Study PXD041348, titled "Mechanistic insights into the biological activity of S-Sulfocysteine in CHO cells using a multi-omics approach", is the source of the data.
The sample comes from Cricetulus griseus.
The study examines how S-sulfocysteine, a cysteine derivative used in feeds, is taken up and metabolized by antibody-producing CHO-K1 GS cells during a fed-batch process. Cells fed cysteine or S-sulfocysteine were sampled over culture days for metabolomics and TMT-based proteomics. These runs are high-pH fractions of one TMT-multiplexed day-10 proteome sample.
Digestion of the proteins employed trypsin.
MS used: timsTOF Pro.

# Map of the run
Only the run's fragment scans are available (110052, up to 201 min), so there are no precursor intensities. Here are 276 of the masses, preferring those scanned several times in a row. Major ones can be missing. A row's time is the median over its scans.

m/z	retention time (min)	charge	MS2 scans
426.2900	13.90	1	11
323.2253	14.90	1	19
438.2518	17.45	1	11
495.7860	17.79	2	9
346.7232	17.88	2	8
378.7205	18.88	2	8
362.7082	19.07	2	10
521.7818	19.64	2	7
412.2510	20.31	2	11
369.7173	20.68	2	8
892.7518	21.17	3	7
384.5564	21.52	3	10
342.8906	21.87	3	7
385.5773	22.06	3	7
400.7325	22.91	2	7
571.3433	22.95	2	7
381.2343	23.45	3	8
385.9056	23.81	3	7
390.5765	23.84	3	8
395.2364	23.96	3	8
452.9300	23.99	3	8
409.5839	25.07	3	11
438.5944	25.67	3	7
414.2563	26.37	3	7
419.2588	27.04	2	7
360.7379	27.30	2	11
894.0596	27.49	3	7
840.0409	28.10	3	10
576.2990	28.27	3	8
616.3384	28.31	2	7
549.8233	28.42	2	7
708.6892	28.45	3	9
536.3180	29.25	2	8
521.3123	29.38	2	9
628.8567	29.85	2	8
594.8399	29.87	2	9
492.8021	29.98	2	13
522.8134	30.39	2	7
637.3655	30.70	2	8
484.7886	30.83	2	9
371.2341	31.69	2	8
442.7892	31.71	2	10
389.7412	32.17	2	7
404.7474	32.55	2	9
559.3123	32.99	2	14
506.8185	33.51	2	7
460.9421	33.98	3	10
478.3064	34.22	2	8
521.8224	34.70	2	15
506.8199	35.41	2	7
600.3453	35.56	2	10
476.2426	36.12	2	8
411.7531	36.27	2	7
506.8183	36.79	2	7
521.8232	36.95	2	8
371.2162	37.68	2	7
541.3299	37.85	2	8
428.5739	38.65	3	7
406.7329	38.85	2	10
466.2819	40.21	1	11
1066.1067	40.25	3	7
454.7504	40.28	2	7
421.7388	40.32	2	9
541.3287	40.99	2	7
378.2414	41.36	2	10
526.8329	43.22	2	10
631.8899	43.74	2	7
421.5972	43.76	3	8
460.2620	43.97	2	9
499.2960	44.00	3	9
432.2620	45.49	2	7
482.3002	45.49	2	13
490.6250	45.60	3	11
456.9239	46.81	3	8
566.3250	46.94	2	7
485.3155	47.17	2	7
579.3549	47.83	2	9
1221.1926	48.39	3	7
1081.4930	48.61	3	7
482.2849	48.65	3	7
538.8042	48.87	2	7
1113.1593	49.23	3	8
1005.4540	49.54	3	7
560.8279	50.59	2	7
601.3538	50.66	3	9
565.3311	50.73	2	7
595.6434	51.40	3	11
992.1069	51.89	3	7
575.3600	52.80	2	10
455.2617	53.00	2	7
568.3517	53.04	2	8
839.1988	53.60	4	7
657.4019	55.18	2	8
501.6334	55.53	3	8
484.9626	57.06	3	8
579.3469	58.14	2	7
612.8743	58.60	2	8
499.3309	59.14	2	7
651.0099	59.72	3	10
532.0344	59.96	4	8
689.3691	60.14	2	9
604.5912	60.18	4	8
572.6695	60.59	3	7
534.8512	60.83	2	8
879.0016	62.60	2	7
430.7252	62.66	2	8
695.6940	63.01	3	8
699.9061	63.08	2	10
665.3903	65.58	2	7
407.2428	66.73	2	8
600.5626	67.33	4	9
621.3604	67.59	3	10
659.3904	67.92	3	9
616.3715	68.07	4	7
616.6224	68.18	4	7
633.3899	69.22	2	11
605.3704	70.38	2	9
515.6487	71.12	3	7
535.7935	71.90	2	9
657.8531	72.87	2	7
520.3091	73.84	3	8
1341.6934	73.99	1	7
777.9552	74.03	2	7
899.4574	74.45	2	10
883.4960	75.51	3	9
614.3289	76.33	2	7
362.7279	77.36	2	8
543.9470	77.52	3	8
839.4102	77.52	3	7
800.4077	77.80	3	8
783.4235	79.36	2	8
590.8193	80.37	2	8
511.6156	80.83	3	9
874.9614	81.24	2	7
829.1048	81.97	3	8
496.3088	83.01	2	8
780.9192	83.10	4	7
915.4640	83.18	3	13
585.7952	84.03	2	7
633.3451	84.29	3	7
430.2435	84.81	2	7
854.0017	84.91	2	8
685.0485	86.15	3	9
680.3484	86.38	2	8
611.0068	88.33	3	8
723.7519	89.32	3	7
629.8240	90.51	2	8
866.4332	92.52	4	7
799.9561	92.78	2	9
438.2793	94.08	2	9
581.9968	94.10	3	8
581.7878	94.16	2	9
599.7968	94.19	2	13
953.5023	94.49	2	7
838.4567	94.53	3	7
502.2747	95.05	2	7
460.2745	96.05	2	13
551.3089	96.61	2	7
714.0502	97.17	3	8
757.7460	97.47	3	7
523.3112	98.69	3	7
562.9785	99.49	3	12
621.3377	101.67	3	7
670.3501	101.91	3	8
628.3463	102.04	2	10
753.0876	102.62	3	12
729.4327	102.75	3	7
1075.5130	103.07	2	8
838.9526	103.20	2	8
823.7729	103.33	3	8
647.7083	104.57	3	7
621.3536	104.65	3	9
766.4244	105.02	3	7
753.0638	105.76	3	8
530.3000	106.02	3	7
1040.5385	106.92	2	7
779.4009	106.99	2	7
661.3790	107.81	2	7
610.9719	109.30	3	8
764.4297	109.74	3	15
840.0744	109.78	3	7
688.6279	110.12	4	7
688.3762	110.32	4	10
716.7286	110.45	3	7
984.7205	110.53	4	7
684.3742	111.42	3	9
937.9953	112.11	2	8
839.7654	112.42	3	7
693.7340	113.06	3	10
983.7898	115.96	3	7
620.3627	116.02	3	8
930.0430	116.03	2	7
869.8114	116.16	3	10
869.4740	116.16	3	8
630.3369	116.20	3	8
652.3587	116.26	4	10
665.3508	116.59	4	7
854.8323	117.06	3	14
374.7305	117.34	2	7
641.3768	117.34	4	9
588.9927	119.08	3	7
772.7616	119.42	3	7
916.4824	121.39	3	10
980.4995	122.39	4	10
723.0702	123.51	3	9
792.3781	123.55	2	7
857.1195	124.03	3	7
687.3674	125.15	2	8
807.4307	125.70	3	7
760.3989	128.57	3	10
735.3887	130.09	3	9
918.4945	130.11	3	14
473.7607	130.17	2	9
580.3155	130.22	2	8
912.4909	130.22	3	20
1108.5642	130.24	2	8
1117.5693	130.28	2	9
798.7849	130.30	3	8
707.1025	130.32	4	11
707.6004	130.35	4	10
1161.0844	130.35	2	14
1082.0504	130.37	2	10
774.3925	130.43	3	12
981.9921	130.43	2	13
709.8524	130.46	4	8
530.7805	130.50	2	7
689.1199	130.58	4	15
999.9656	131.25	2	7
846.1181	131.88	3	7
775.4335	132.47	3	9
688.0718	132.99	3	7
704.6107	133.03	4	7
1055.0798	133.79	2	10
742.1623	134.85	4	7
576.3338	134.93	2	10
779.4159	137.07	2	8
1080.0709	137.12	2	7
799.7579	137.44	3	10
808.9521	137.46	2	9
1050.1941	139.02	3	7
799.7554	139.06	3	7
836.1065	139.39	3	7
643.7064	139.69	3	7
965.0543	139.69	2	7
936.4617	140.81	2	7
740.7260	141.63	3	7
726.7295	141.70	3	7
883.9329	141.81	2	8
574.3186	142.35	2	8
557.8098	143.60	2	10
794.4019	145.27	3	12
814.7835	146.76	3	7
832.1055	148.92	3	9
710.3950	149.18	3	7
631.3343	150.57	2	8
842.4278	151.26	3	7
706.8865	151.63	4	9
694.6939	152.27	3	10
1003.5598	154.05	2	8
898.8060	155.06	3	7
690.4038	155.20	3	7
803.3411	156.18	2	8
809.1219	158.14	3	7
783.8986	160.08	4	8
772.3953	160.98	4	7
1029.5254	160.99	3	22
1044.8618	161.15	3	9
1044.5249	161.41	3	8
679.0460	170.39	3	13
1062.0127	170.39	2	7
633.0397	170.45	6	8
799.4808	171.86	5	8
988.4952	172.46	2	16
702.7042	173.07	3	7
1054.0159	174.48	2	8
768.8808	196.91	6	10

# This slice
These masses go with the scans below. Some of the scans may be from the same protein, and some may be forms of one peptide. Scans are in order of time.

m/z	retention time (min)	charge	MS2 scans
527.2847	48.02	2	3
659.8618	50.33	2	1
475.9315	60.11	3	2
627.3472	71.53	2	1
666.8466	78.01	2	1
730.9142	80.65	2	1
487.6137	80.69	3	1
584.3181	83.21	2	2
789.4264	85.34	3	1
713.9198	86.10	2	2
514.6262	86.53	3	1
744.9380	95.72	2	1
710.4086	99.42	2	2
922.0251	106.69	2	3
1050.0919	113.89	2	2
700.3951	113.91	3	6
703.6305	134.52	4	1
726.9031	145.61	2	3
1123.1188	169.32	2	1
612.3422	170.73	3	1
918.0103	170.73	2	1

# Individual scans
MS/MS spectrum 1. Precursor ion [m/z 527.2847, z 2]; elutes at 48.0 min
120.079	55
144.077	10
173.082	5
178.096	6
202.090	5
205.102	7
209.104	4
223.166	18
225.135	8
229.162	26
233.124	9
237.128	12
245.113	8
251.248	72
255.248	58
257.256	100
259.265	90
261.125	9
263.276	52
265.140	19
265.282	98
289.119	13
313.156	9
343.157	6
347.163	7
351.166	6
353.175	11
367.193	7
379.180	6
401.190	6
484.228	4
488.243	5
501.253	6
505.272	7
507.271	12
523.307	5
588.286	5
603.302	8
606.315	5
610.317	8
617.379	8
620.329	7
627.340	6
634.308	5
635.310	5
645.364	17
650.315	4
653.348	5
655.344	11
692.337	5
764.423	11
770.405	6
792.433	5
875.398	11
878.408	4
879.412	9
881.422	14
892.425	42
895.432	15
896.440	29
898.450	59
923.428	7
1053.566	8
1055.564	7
Interpretation: [+304.2071]-GGSRFPE [uncertain, 55%] / other [uncertain, 45%]
Peak assignments: 120.079: imm(F), 645.364: b4-NH3, 245.113: y2, 1053.566: p, 635.310: y5, 792.433: b5-NH3, 692.337: y6

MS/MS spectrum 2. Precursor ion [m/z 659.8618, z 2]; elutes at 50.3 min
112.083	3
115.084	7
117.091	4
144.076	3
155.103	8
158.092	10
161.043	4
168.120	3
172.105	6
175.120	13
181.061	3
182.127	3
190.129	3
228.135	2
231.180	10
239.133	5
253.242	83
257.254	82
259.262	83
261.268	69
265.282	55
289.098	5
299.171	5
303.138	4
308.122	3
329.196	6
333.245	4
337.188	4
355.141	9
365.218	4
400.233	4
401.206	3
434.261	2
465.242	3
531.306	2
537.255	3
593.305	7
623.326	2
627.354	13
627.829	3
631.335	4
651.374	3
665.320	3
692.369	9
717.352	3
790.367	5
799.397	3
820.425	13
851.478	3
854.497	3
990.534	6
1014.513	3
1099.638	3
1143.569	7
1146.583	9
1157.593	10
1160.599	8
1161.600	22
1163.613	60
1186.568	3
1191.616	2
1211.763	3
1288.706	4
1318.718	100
Interpretation: [+304.2071]-C[+57.0215]QVQVAPGR [probable, 90%]
Peak assignments: 1318.718: p, 820.425: b4, 175.120: y1, 627.354: y6, 158.092: y1-NH3, 692.369: b3, 593.305: b2, 990.534: b6, 329.196: y3, 400.233: y4, 465.242: b1, 854.497: y8

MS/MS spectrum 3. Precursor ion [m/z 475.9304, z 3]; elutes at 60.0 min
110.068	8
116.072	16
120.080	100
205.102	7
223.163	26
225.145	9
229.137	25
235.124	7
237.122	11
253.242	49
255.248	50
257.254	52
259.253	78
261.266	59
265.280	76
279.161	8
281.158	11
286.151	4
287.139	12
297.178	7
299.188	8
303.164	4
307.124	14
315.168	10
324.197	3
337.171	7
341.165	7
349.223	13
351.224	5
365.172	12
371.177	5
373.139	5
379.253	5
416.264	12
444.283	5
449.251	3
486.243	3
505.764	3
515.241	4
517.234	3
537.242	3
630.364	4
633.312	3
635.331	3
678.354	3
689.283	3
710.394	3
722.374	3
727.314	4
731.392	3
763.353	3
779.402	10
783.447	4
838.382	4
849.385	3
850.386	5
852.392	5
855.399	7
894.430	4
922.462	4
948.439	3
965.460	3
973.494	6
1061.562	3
Interpretation: [+304.2071]-RADTFDLQR [secure, 98%]
Peak assignments: 120.080: imm(F), 416.264: y3, 779.402: y6, 894.430: y7, 286.151: y2-NH3, 731.392: b4-NH3, 965.460: y8, 678.354: y5, 505.764: b6++, 324.197: b3++, 948.439: y8-NH3

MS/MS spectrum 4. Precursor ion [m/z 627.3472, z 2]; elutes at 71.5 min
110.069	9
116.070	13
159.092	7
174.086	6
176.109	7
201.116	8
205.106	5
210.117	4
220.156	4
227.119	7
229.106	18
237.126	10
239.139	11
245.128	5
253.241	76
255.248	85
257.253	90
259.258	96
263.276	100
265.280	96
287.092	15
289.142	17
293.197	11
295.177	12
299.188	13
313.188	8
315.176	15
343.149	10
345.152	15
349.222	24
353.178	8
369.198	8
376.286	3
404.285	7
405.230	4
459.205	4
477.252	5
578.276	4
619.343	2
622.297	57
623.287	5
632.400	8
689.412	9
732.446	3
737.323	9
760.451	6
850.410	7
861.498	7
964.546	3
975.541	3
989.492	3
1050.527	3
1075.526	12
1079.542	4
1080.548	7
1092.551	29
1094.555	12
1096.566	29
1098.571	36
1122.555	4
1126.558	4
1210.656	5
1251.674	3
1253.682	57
Interpretation: [+304.2071]-VIDGATMSR [probable, 90%]
Peak assignments: 622.297: y6, 1253.682: p, 737.323: y7, 689.412: b4, 632.400: b3, 404.285: b1, 861.498: b6, 850.410: y8, 760.451: b5, 245.128: y2-NH3, 376.286: a1

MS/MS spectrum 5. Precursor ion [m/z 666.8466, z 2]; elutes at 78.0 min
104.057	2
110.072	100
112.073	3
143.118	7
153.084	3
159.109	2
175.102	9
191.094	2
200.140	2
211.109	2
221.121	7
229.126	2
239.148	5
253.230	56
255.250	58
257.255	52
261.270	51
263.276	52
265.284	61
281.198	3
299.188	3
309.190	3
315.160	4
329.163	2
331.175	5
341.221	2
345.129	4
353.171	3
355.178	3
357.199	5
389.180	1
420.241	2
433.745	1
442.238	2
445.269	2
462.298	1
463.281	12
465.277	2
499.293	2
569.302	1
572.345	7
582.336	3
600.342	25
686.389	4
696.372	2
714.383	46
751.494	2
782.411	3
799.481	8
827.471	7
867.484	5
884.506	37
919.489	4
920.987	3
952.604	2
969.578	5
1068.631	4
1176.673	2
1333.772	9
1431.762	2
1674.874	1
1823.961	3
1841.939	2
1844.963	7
Interpretation: [+304.2071]-ASHNIGIAMD [secure, 99%]
Peak assignments: 110.072: imm(H), 714.383: b4, 884.506: b6, 600.342: b3, 463.281: b2, 799.481: a5, 572.345: a3, 827.471: b5, 1068.631: b8, 686.389: a4, 582.336: b3-H2O, 696.372: b4-H2O, 499.293: b7++, 445.269: b2-H2O, 433.745: b6-H2O++

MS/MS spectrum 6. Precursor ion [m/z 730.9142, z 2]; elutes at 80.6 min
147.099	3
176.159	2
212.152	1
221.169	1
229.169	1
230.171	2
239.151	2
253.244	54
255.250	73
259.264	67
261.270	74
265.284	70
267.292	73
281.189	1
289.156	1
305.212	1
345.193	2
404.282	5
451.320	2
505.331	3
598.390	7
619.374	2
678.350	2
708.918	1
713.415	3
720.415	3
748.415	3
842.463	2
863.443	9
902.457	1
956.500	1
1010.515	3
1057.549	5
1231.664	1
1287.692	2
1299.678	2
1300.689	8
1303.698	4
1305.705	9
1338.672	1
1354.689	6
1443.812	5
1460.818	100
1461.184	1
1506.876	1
Interpretation: [+304.2071]-VTNEDFK[+304.2071] [probable, 90%]
Peak assignments: 1460.818: p, 863.443: b5, 598.390: y2, 1057.549: y6, 404.282: b1, 713.415: y3, 748.415: b4, 505.331: b2, 1010.515: b6, 842.463: y4, 451.320: y1, 619.374: b3, 305.212: cleaved tag, 956.500: y5

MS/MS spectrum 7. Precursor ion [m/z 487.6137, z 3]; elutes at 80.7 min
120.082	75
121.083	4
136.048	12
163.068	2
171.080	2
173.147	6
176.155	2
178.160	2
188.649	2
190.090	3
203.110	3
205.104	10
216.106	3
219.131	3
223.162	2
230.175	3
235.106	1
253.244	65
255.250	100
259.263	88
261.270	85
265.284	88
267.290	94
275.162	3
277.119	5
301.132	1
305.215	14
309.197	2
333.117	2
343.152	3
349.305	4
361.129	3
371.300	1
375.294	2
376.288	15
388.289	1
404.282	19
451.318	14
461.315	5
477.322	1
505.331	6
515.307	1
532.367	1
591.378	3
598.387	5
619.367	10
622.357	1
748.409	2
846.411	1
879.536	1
The same neutral mass as scan 6, in a different charge state and at about the same time. Recurring here: that scan's b1, b2, b3, b4, y1 and y2.
Interpretation: [+304.2071]-VTNEDFK[+304.2071] [secure, 99%]
Peak assignments: 120.082: imm(F), 404.282: b1, 376.288: a1, 305.215: cleaved tag, 451.318: y1, 619.367: b3, 505.331: b2, 598.387: y2, 591.378: a3, 748.409: b4, 846.411: b5-NH3

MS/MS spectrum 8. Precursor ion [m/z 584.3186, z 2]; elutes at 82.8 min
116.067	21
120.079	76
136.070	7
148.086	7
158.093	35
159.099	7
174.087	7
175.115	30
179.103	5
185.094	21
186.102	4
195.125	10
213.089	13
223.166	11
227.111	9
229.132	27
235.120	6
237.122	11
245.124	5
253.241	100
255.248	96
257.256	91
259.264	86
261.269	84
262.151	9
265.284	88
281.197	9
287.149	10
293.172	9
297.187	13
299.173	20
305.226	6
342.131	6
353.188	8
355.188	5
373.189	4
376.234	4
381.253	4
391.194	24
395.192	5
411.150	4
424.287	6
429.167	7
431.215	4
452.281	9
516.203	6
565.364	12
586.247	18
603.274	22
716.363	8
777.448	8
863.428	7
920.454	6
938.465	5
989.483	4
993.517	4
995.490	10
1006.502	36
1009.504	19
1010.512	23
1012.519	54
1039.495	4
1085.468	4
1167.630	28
Interpretation: [+304.2071]-FLPDESR [secure, 98%]
Peak assignments: 120.079: imm(F), 158.093: y1-NH3, 1167.630: p, 391.194: y3, 603.274: y5, 586.247: y5-NH3, 565.364: b2, 262.151: y2, 452.281: b1, 716.363: y6, 777.448: b4, 424.287: a1, 245.124: y2-NH3, 373.189: y3-H2O, 993.517: b6

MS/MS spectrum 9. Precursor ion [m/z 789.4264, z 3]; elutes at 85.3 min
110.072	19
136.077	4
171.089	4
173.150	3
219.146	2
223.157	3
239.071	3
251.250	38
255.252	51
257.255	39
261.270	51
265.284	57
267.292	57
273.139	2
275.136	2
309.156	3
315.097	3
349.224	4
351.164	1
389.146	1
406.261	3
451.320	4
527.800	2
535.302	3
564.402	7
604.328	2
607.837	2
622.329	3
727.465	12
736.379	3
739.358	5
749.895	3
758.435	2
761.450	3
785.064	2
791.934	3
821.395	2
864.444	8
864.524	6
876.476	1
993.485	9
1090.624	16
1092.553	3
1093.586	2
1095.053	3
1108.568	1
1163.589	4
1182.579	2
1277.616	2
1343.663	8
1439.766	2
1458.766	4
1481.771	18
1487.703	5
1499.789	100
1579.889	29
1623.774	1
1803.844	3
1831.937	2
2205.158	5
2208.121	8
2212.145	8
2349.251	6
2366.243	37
Interpretation: [+304.2071]-TESNQQVANPEHYIK[+304.2071] [probable, 90%]
Peak assignments: 2366.243: p, 110.072: imm(H), 1090.624: y6, 727.465: y3, 864.444: b5, 564.402: y2, 864.524: y4, 451.320: y1, 136.077: imm(Y), 535.302: b2, 406.261: b1, 736.379: b4, 622.329: b3, 604.328: b3-H2O, 1831.937: y13

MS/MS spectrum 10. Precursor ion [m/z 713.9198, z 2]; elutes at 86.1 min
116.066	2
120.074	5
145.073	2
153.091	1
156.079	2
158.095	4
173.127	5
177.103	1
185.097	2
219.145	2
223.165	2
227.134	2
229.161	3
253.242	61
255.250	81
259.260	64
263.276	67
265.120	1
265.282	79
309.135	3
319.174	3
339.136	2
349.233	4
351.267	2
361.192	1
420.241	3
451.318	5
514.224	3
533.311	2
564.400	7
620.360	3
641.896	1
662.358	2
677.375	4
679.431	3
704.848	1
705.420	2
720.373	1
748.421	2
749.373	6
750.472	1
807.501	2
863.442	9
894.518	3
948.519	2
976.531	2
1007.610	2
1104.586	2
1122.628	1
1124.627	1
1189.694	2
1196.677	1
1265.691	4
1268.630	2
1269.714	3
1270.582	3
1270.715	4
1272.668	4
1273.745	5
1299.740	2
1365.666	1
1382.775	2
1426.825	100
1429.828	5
Interpretation: [+304.2071]-DLSGADIK[+304.2071] [probable, 90%]
Peak assignments: 863.442: b6, 564.400: y2, 451.318: y1, 677.375: b4, 679.431: y3, 420.241: b1, 620.360: b3, 894.518: y6, 976.531: b7, 1007.610: y7, 748.421: b5, 807.501: y5, 705.420: p-NH3++, 750.472: y4

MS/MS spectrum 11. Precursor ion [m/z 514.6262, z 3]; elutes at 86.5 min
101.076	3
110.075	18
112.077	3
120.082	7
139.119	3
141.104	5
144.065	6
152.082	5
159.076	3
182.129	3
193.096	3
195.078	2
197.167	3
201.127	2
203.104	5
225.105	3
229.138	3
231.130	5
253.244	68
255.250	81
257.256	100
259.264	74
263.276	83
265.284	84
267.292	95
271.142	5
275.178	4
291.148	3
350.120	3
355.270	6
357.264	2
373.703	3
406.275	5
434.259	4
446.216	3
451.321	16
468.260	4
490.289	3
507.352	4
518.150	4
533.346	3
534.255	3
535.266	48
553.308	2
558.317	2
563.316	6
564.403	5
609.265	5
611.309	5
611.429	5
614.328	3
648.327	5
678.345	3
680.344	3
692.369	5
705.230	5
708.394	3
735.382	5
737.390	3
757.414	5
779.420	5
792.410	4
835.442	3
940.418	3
Relative to scan 10, the neutral mass is about 115.03 Da heavier. The peaks in common include scan 10's y1 and y2. Shifted by that mass: scan 10's b1 to 535.266 (b2 here), b3 to 735.382 (b4 here), b4 to 792.410 (b5 here).
Interpretation: [+304.2071]-DDLSGADIK[+304.2071] [probable, 90%]
Peak assignments: 535.266: b2, 451.321: y1, 564.403: y2, 735.382: b4, 792.410: b5, 553.308: y8-NH3++

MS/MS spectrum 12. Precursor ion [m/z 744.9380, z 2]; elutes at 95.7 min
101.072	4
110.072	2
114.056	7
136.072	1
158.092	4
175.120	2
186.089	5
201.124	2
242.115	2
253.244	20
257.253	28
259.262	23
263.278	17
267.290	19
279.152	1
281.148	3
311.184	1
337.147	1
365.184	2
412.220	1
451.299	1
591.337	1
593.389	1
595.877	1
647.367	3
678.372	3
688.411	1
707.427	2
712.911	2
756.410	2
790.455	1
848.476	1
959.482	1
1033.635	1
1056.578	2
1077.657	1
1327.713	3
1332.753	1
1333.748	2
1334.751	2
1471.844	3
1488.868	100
Interpretation: [+42.0106]-AQGLIEVERK[+304.2071] [probable, 90%]
Peak assignments: 1488.868: p, 114.056: b1, 101.072: imm(Q), 242.115: b2, 595.877: y7++, 1077.657: y6, 688.411: y9++, 412.220: b4

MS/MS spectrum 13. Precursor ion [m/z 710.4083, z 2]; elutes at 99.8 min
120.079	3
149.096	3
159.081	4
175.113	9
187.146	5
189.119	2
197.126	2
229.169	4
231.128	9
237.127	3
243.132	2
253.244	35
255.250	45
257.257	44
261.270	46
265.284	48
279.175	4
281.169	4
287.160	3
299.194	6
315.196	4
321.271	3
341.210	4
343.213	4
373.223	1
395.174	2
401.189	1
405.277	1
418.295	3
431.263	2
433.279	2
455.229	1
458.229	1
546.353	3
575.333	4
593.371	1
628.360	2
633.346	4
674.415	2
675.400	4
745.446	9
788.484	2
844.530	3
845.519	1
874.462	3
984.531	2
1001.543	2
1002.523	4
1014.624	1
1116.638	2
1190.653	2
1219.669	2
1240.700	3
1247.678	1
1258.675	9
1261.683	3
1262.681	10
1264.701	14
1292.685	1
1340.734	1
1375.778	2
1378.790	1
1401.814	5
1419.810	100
Interpretation: [+304.2071]-LQELGGTLER [probable, 90%]
Peak assignments: 1419.810: p, 1002.523: y9, 675.400: b3, 874.462: y8, 418.295: b1, 546.353: b2, 1116.638: b8, 788.484: b4, 845.519: b5

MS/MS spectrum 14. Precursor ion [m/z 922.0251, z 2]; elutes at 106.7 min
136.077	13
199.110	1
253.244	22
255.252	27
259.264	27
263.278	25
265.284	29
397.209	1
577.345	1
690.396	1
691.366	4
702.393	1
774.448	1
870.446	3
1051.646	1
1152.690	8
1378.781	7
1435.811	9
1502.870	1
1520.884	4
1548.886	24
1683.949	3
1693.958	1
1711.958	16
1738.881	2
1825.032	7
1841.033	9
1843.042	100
Interpretation: [+304.2071]-K[+304.2071]QEGTPEGLYL [secure, 99%]
Peak assignments: 1843.042: p, 1548.886: b9, 1711.958: b10, 136.077: imm(Y), 1435.811: b8, 1152.690: b5, 1378.781: b7, 691.366: y6, 1051.646: b4, 1693.958: b10-H2O, 397.209: int PEGL

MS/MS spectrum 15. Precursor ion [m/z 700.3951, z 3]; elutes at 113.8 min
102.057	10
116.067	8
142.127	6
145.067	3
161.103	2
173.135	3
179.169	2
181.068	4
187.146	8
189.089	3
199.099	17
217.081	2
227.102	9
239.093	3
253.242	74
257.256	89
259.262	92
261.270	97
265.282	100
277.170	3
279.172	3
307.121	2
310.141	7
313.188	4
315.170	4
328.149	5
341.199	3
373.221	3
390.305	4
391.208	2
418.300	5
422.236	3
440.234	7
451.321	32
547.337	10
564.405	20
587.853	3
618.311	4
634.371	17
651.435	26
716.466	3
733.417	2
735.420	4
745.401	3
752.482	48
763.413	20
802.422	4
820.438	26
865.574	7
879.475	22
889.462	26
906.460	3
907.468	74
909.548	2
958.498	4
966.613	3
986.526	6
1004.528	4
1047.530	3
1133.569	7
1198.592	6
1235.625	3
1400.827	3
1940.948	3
Interpretation: [+304.2071]-LESEGSPETLTSLK[+304.2071] [secure, 99%]
Peak assignments: 907.468: b6, 752.482: y4, 451.321: y1, 651.435: y3, 820.438: b5, 889.462: b6-H2O, 879.475: a6, 763.413: b4, 564.405: y2, 634.371: b3, 547.337: b2, 1133.569: b8, 310.141: int PET-H2O, 865.574: y5, 986.526: b7-H2O, 328.149: int PET, 418.300: b1, 390.305: a1, 802.422: b5-H2O, 1004.528: b7, 735.420: a4, 745.401: b4-H2O, 966.613: y6, 587.853: y8-H2O++, 733.417: y11++

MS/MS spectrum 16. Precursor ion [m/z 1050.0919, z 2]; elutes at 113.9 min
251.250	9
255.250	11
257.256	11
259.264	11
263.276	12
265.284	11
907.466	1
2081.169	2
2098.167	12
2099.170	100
Interpretation: [+304.2071]-LESEGSPETLTSLK[+304.2071] [uncertain, 60%] / other [uncertain, 40%]
Peak assignments: 2099.170: p, 907.466: b6

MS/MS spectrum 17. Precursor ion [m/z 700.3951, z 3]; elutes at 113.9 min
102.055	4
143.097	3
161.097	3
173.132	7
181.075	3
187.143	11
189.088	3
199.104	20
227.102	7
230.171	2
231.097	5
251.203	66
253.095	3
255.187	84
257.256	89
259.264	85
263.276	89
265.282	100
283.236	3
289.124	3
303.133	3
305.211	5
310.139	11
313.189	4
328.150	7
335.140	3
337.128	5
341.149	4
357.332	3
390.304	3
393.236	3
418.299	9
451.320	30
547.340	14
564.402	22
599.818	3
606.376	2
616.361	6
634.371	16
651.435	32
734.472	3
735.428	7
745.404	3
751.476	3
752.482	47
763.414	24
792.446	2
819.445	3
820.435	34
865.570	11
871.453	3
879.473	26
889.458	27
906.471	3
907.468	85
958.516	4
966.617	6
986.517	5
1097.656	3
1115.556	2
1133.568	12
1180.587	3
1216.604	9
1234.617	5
The same precursor as scan 15 and at about the same time. The peaks in common include scan 15's b6, b8, y1, y2, y3, y4, y5 and y6.
Interpretation: [+304.2071]-LESEGSPETLTSLK[+304.2071] [secure, 99%]
Peak assignments: 907.468: b6, 752.482: y4, 820.435: b5, 651.435: y3, 451.320: y1, 889.458: b6-H2O, 879.473: a6, 763.414: b4, 564.402: y2, 634.371: b3, 547.340: b2, 1133.568: b8, 865.570: y5, 310.139: int PET-H2O, 1216.604: b9-H2O, 418.299: b1, 328.150: int PET, 616.361: b3-H2O, 966.617: y6, 1234.617: b9, 986.517: b7-H2O, 102.055: imm(E), 745.404: b4-H2O, 734.472: y4-H2O, 390.304: a1, 606.376: a3, 1115.556: b8-H2O, 792.446: a5

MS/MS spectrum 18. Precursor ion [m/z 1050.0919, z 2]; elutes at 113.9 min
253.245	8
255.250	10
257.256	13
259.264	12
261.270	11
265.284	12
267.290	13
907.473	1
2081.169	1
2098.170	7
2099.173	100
Interpretation: [+304.2071]-LESEGSPETLTSLK[+304.2071] [uncertain, 60%] / other [uncertain, 40%]
Peak assignments: 2099.173: p, 907.473: b6

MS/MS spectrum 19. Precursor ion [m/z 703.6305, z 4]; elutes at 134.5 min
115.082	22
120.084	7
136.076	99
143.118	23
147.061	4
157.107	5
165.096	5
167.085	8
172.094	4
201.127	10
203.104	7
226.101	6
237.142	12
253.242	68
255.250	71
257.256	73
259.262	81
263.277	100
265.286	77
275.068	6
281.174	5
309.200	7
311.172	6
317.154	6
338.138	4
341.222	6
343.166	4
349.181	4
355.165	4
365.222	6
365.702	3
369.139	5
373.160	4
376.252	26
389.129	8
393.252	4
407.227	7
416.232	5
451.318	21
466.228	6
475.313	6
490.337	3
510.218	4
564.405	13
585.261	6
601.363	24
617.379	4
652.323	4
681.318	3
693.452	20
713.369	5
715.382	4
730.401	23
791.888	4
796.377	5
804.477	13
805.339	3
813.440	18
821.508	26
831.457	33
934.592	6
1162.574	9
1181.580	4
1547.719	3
Interpretation: [+304.2071]-APQETYADIGGLDNQIQEIK[+304.2071] [probable, 90%]
Peak assignments: 136.076: imm(Y), 831.457: b5, 376.252: b1, 821.508: y4, 601.363: b3, 730.401: b4, 451.318: y1, 693.452: y3, 813.440: b5-H2O, 564.405: y2, 804.477: y4-NH3, 1162.574: b8-H2O, 934.592: y5, 341.222: int IGGL

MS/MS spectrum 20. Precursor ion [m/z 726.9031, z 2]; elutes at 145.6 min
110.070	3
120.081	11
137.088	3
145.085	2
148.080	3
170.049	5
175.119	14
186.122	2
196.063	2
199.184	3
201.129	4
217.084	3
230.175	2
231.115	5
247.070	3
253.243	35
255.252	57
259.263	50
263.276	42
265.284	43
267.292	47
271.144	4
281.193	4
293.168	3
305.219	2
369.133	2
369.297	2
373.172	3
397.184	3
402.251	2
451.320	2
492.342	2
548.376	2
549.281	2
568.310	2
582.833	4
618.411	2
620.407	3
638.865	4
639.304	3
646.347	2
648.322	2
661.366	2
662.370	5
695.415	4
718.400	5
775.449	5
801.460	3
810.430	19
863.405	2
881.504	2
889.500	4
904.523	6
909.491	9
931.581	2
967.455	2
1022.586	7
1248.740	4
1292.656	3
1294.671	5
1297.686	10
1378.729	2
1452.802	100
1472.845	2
Interpretation: [+304.2071]-EDILNFLER [probable, 90%]
Peak assignments: 1452.802: p, 175.119: y1, 120.081: imm(F), 904.523: y7, 718.400: p-NH3++, 775.449: b4, 662.370: b3, 889.500: b5, 549.281: b2

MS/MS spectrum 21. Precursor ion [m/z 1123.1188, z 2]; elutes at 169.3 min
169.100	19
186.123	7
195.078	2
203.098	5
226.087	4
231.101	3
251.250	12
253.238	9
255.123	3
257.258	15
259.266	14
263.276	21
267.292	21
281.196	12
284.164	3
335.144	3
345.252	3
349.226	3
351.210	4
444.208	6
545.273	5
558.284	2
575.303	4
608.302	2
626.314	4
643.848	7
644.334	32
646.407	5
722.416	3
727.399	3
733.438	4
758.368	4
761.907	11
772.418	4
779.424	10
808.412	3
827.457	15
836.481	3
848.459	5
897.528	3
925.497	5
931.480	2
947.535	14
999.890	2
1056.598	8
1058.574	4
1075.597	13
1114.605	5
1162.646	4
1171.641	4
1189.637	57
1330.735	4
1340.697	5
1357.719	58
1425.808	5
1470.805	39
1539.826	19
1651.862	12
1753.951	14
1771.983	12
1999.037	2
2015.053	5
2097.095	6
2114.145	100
Interpretation: [+304.2071]-VELSDVQNPAISITENVL [secure, 99%]
Peak assignments: 2114.145: b17, 1357.719: b10, 1189.637: b8, 1470.805: b11, 1539.826: b12-H2O, 1753.951: b14-H2O, 947.535: b6, 1075.597: b7, 1771.983: b14, 1056.598: y10, 2097.095: b17-NH3, 444.208: int TENV, 2015.053: b16, 1340.697: b10-NH3, 1114.605: p-NH3++, 848.459: b5, 646.407: b3, 575.303: y5, 1171.641: b8-H2O, 733.438: b4, 1058.574: b7-NH3, 558.284: y5-NH3

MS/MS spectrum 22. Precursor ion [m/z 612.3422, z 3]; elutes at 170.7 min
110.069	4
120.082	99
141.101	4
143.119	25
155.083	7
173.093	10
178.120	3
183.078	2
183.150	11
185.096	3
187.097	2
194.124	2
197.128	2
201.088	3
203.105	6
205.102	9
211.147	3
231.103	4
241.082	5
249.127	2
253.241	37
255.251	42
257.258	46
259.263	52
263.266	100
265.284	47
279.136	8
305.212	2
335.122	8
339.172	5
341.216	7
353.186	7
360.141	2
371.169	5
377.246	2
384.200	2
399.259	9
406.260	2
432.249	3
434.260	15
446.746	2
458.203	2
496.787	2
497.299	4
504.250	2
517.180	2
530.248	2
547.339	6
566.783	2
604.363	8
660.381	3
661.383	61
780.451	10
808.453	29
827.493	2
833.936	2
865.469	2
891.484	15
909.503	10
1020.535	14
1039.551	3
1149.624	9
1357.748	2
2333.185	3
Interpretation: [+304.2071]-ELGGFTEEAVVPLGL [secure, 99%]
Peak assignments: 120.082: imm(F), 661.383: b4, 808.453: b5, 891.484: b6-H2O, 434.260: b1, 1020.535: b7-H2O, 909.503: b6, 399.259: y4, 604.363: b3, 547.339: b2, 360.141: int TEE, 305.212: cleaved tag, 406.260: a1

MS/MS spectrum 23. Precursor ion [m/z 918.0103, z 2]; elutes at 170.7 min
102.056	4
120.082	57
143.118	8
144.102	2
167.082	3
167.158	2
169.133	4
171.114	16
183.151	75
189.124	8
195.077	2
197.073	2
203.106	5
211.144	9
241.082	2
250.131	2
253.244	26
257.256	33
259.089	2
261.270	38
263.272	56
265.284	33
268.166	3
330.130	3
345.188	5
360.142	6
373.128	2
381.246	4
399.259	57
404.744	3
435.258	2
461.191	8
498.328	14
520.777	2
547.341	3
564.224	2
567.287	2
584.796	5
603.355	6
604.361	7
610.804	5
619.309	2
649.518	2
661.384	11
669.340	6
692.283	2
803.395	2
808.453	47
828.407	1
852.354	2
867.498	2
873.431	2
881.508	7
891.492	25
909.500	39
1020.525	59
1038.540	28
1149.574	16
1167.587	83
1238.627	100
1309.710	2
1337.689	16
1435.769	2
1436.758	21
The same neutral mass as scan 22, at another charge and at about the same time. Shared peaks include that scan's b2, b3, b4, b5, b6 and y4.
Interpretation: [+304.2071]-ELGGFTEEAVVPLGL [secure, 99%]
Peak assignments: 1238.627: b9, 1167.587: b8, 183.151: int PL-CO, 1020.525: b7-H2O, 120.082: imm(F), 399.259: y4, 808.453: b5, 909.500: b6, 1038.540: b7, 891.492: b6-H2O, 1436.758: b11, 1149.574: b8-H2O, 1337.689: b10, 171.114: y2-H2O, 498.328: y5, 661.384: b4, 211.144: int PL, 189.124: y2, 604.361: b3, 881.508: a6, 360.142: int TEE, 102.056: imm(E), 330.130: int EEA, 268.166: int PLG, 547.341: b2

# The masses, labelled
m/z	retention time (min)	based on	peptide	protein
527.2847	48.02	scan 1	[+304.2071]-GGSRFPE (uncertain)	Tspo, if the peptide is right
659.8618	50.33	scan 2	[+304.2071]-C[+57.0215]QVQVAPGR	Loxl4
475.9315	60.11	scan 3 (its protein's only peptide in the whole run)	[+304.2071]-RADTFDLQR	Tumor suppressor candidate 3-like protein (A0A061INQ9) (rests on one peptide)
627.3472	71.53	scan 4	[+304.2071]-VIDGATMSR	Dihydrolipoamide acetyltransferase component of pyruvate dehydrogenase complex (A0A9J7F613)
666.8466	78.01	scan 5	[+304.2071]-ASHNIGIAMD	Dihydrolipoamide acetyltransferase component of pyruvate dehydrogenase complex (A0A9J7F613)
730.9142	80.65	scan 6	[+304.2071]-VTNEDFK[+304.2071]	Psmc1
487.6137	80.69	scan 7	[+304.2071]-VTNEDFK[+304.2071]	Psmc1
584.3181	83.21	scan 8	[+304.2071]-FLPDESR	Ndufc2
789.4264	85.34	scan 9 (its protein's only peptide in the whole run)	[+304.2071]-TESNQQVANPEHYIK[+304.2071]	Eukaryotic translation initiation factor 4E (A0A8C2QH09) (rests on one peptide)
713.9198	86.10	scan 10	[+304.2071]-DLSGADIK[+304.2071]	Psmc1
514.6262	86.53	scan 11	[+304.2071]-DDLSGADIK[+304.2071]	Psmc1
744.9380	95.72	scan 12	[+42.0106]-AQGLIEVERK[+304.2071]	Thtpa
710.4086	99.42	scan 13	[+304.2071]-LQELGGTLER	Thtpa
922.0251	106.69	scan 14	[+304.2071]-K[+304.2071]QEGTPEGLYL	Psmc1
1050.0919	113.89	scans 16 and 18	[+304.2071]-LESEGSPETLTSLK[+304.2071] (uncertain)	Hacd3, if the peptide is right
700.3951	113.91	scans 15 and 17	[+304.2071]-LESEGSPETLTSLK[+304.2071]	Hacd3
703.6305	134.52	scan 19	[+304.2071]-APQETYADIGGLDNQIQEIK[+304.2071]	Psmc1
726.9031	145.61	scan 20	[+304.2071]-EDILNFLER	Dihydrolipoamide acetyltransferase component of pyruvate dehydrogenase complex (A0A9J7F613)
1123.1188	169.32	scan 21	[+304.2071]-VELSDVQNPAISITENVL	Hacd3
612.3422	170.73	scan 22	[+304.2071]-ELGGFTEEAVVPLGL	Tspo
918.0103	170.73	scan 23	[+304.2071]-ELGGFTEEAVVPLGL	Tspo

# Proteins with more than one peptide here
- Scans 4, 5 and 20: 3 peptides of Dihydrolipoamide acetyltransferase component of pyruvate dehydrogenase complex (LOC100759869, A0A9J7F613). These scans cover residues 287-295, 424-433 and 538-546 of its 566 residues.
- Scans 6, 7, 10, 11, 14 and 19: 5 peptides of 26S proteasome regulatory subunit 4 (Psmc1, A0A3L7HI87). These scans cover residues 179-198, 388-396, 414-420 and 430-440 of its 440 residues.
- Scans 12 and 13: 2 peptides of Thiamine-triphosphatase (Thtpa, A0A9J7J639). These scans cover residues 36-45 and 56-65 of its 258 residues.
- Scans 15, 17 and 21: 2 peptides of Very-long-chain (3R)-3-hydroxyacyl-CoA dehydratase (Hacd3, A0A8C2MJV0). These scans cover residues 23-40 and 133-146 of its 362 residues. Scans 16 and 18 may belong here too.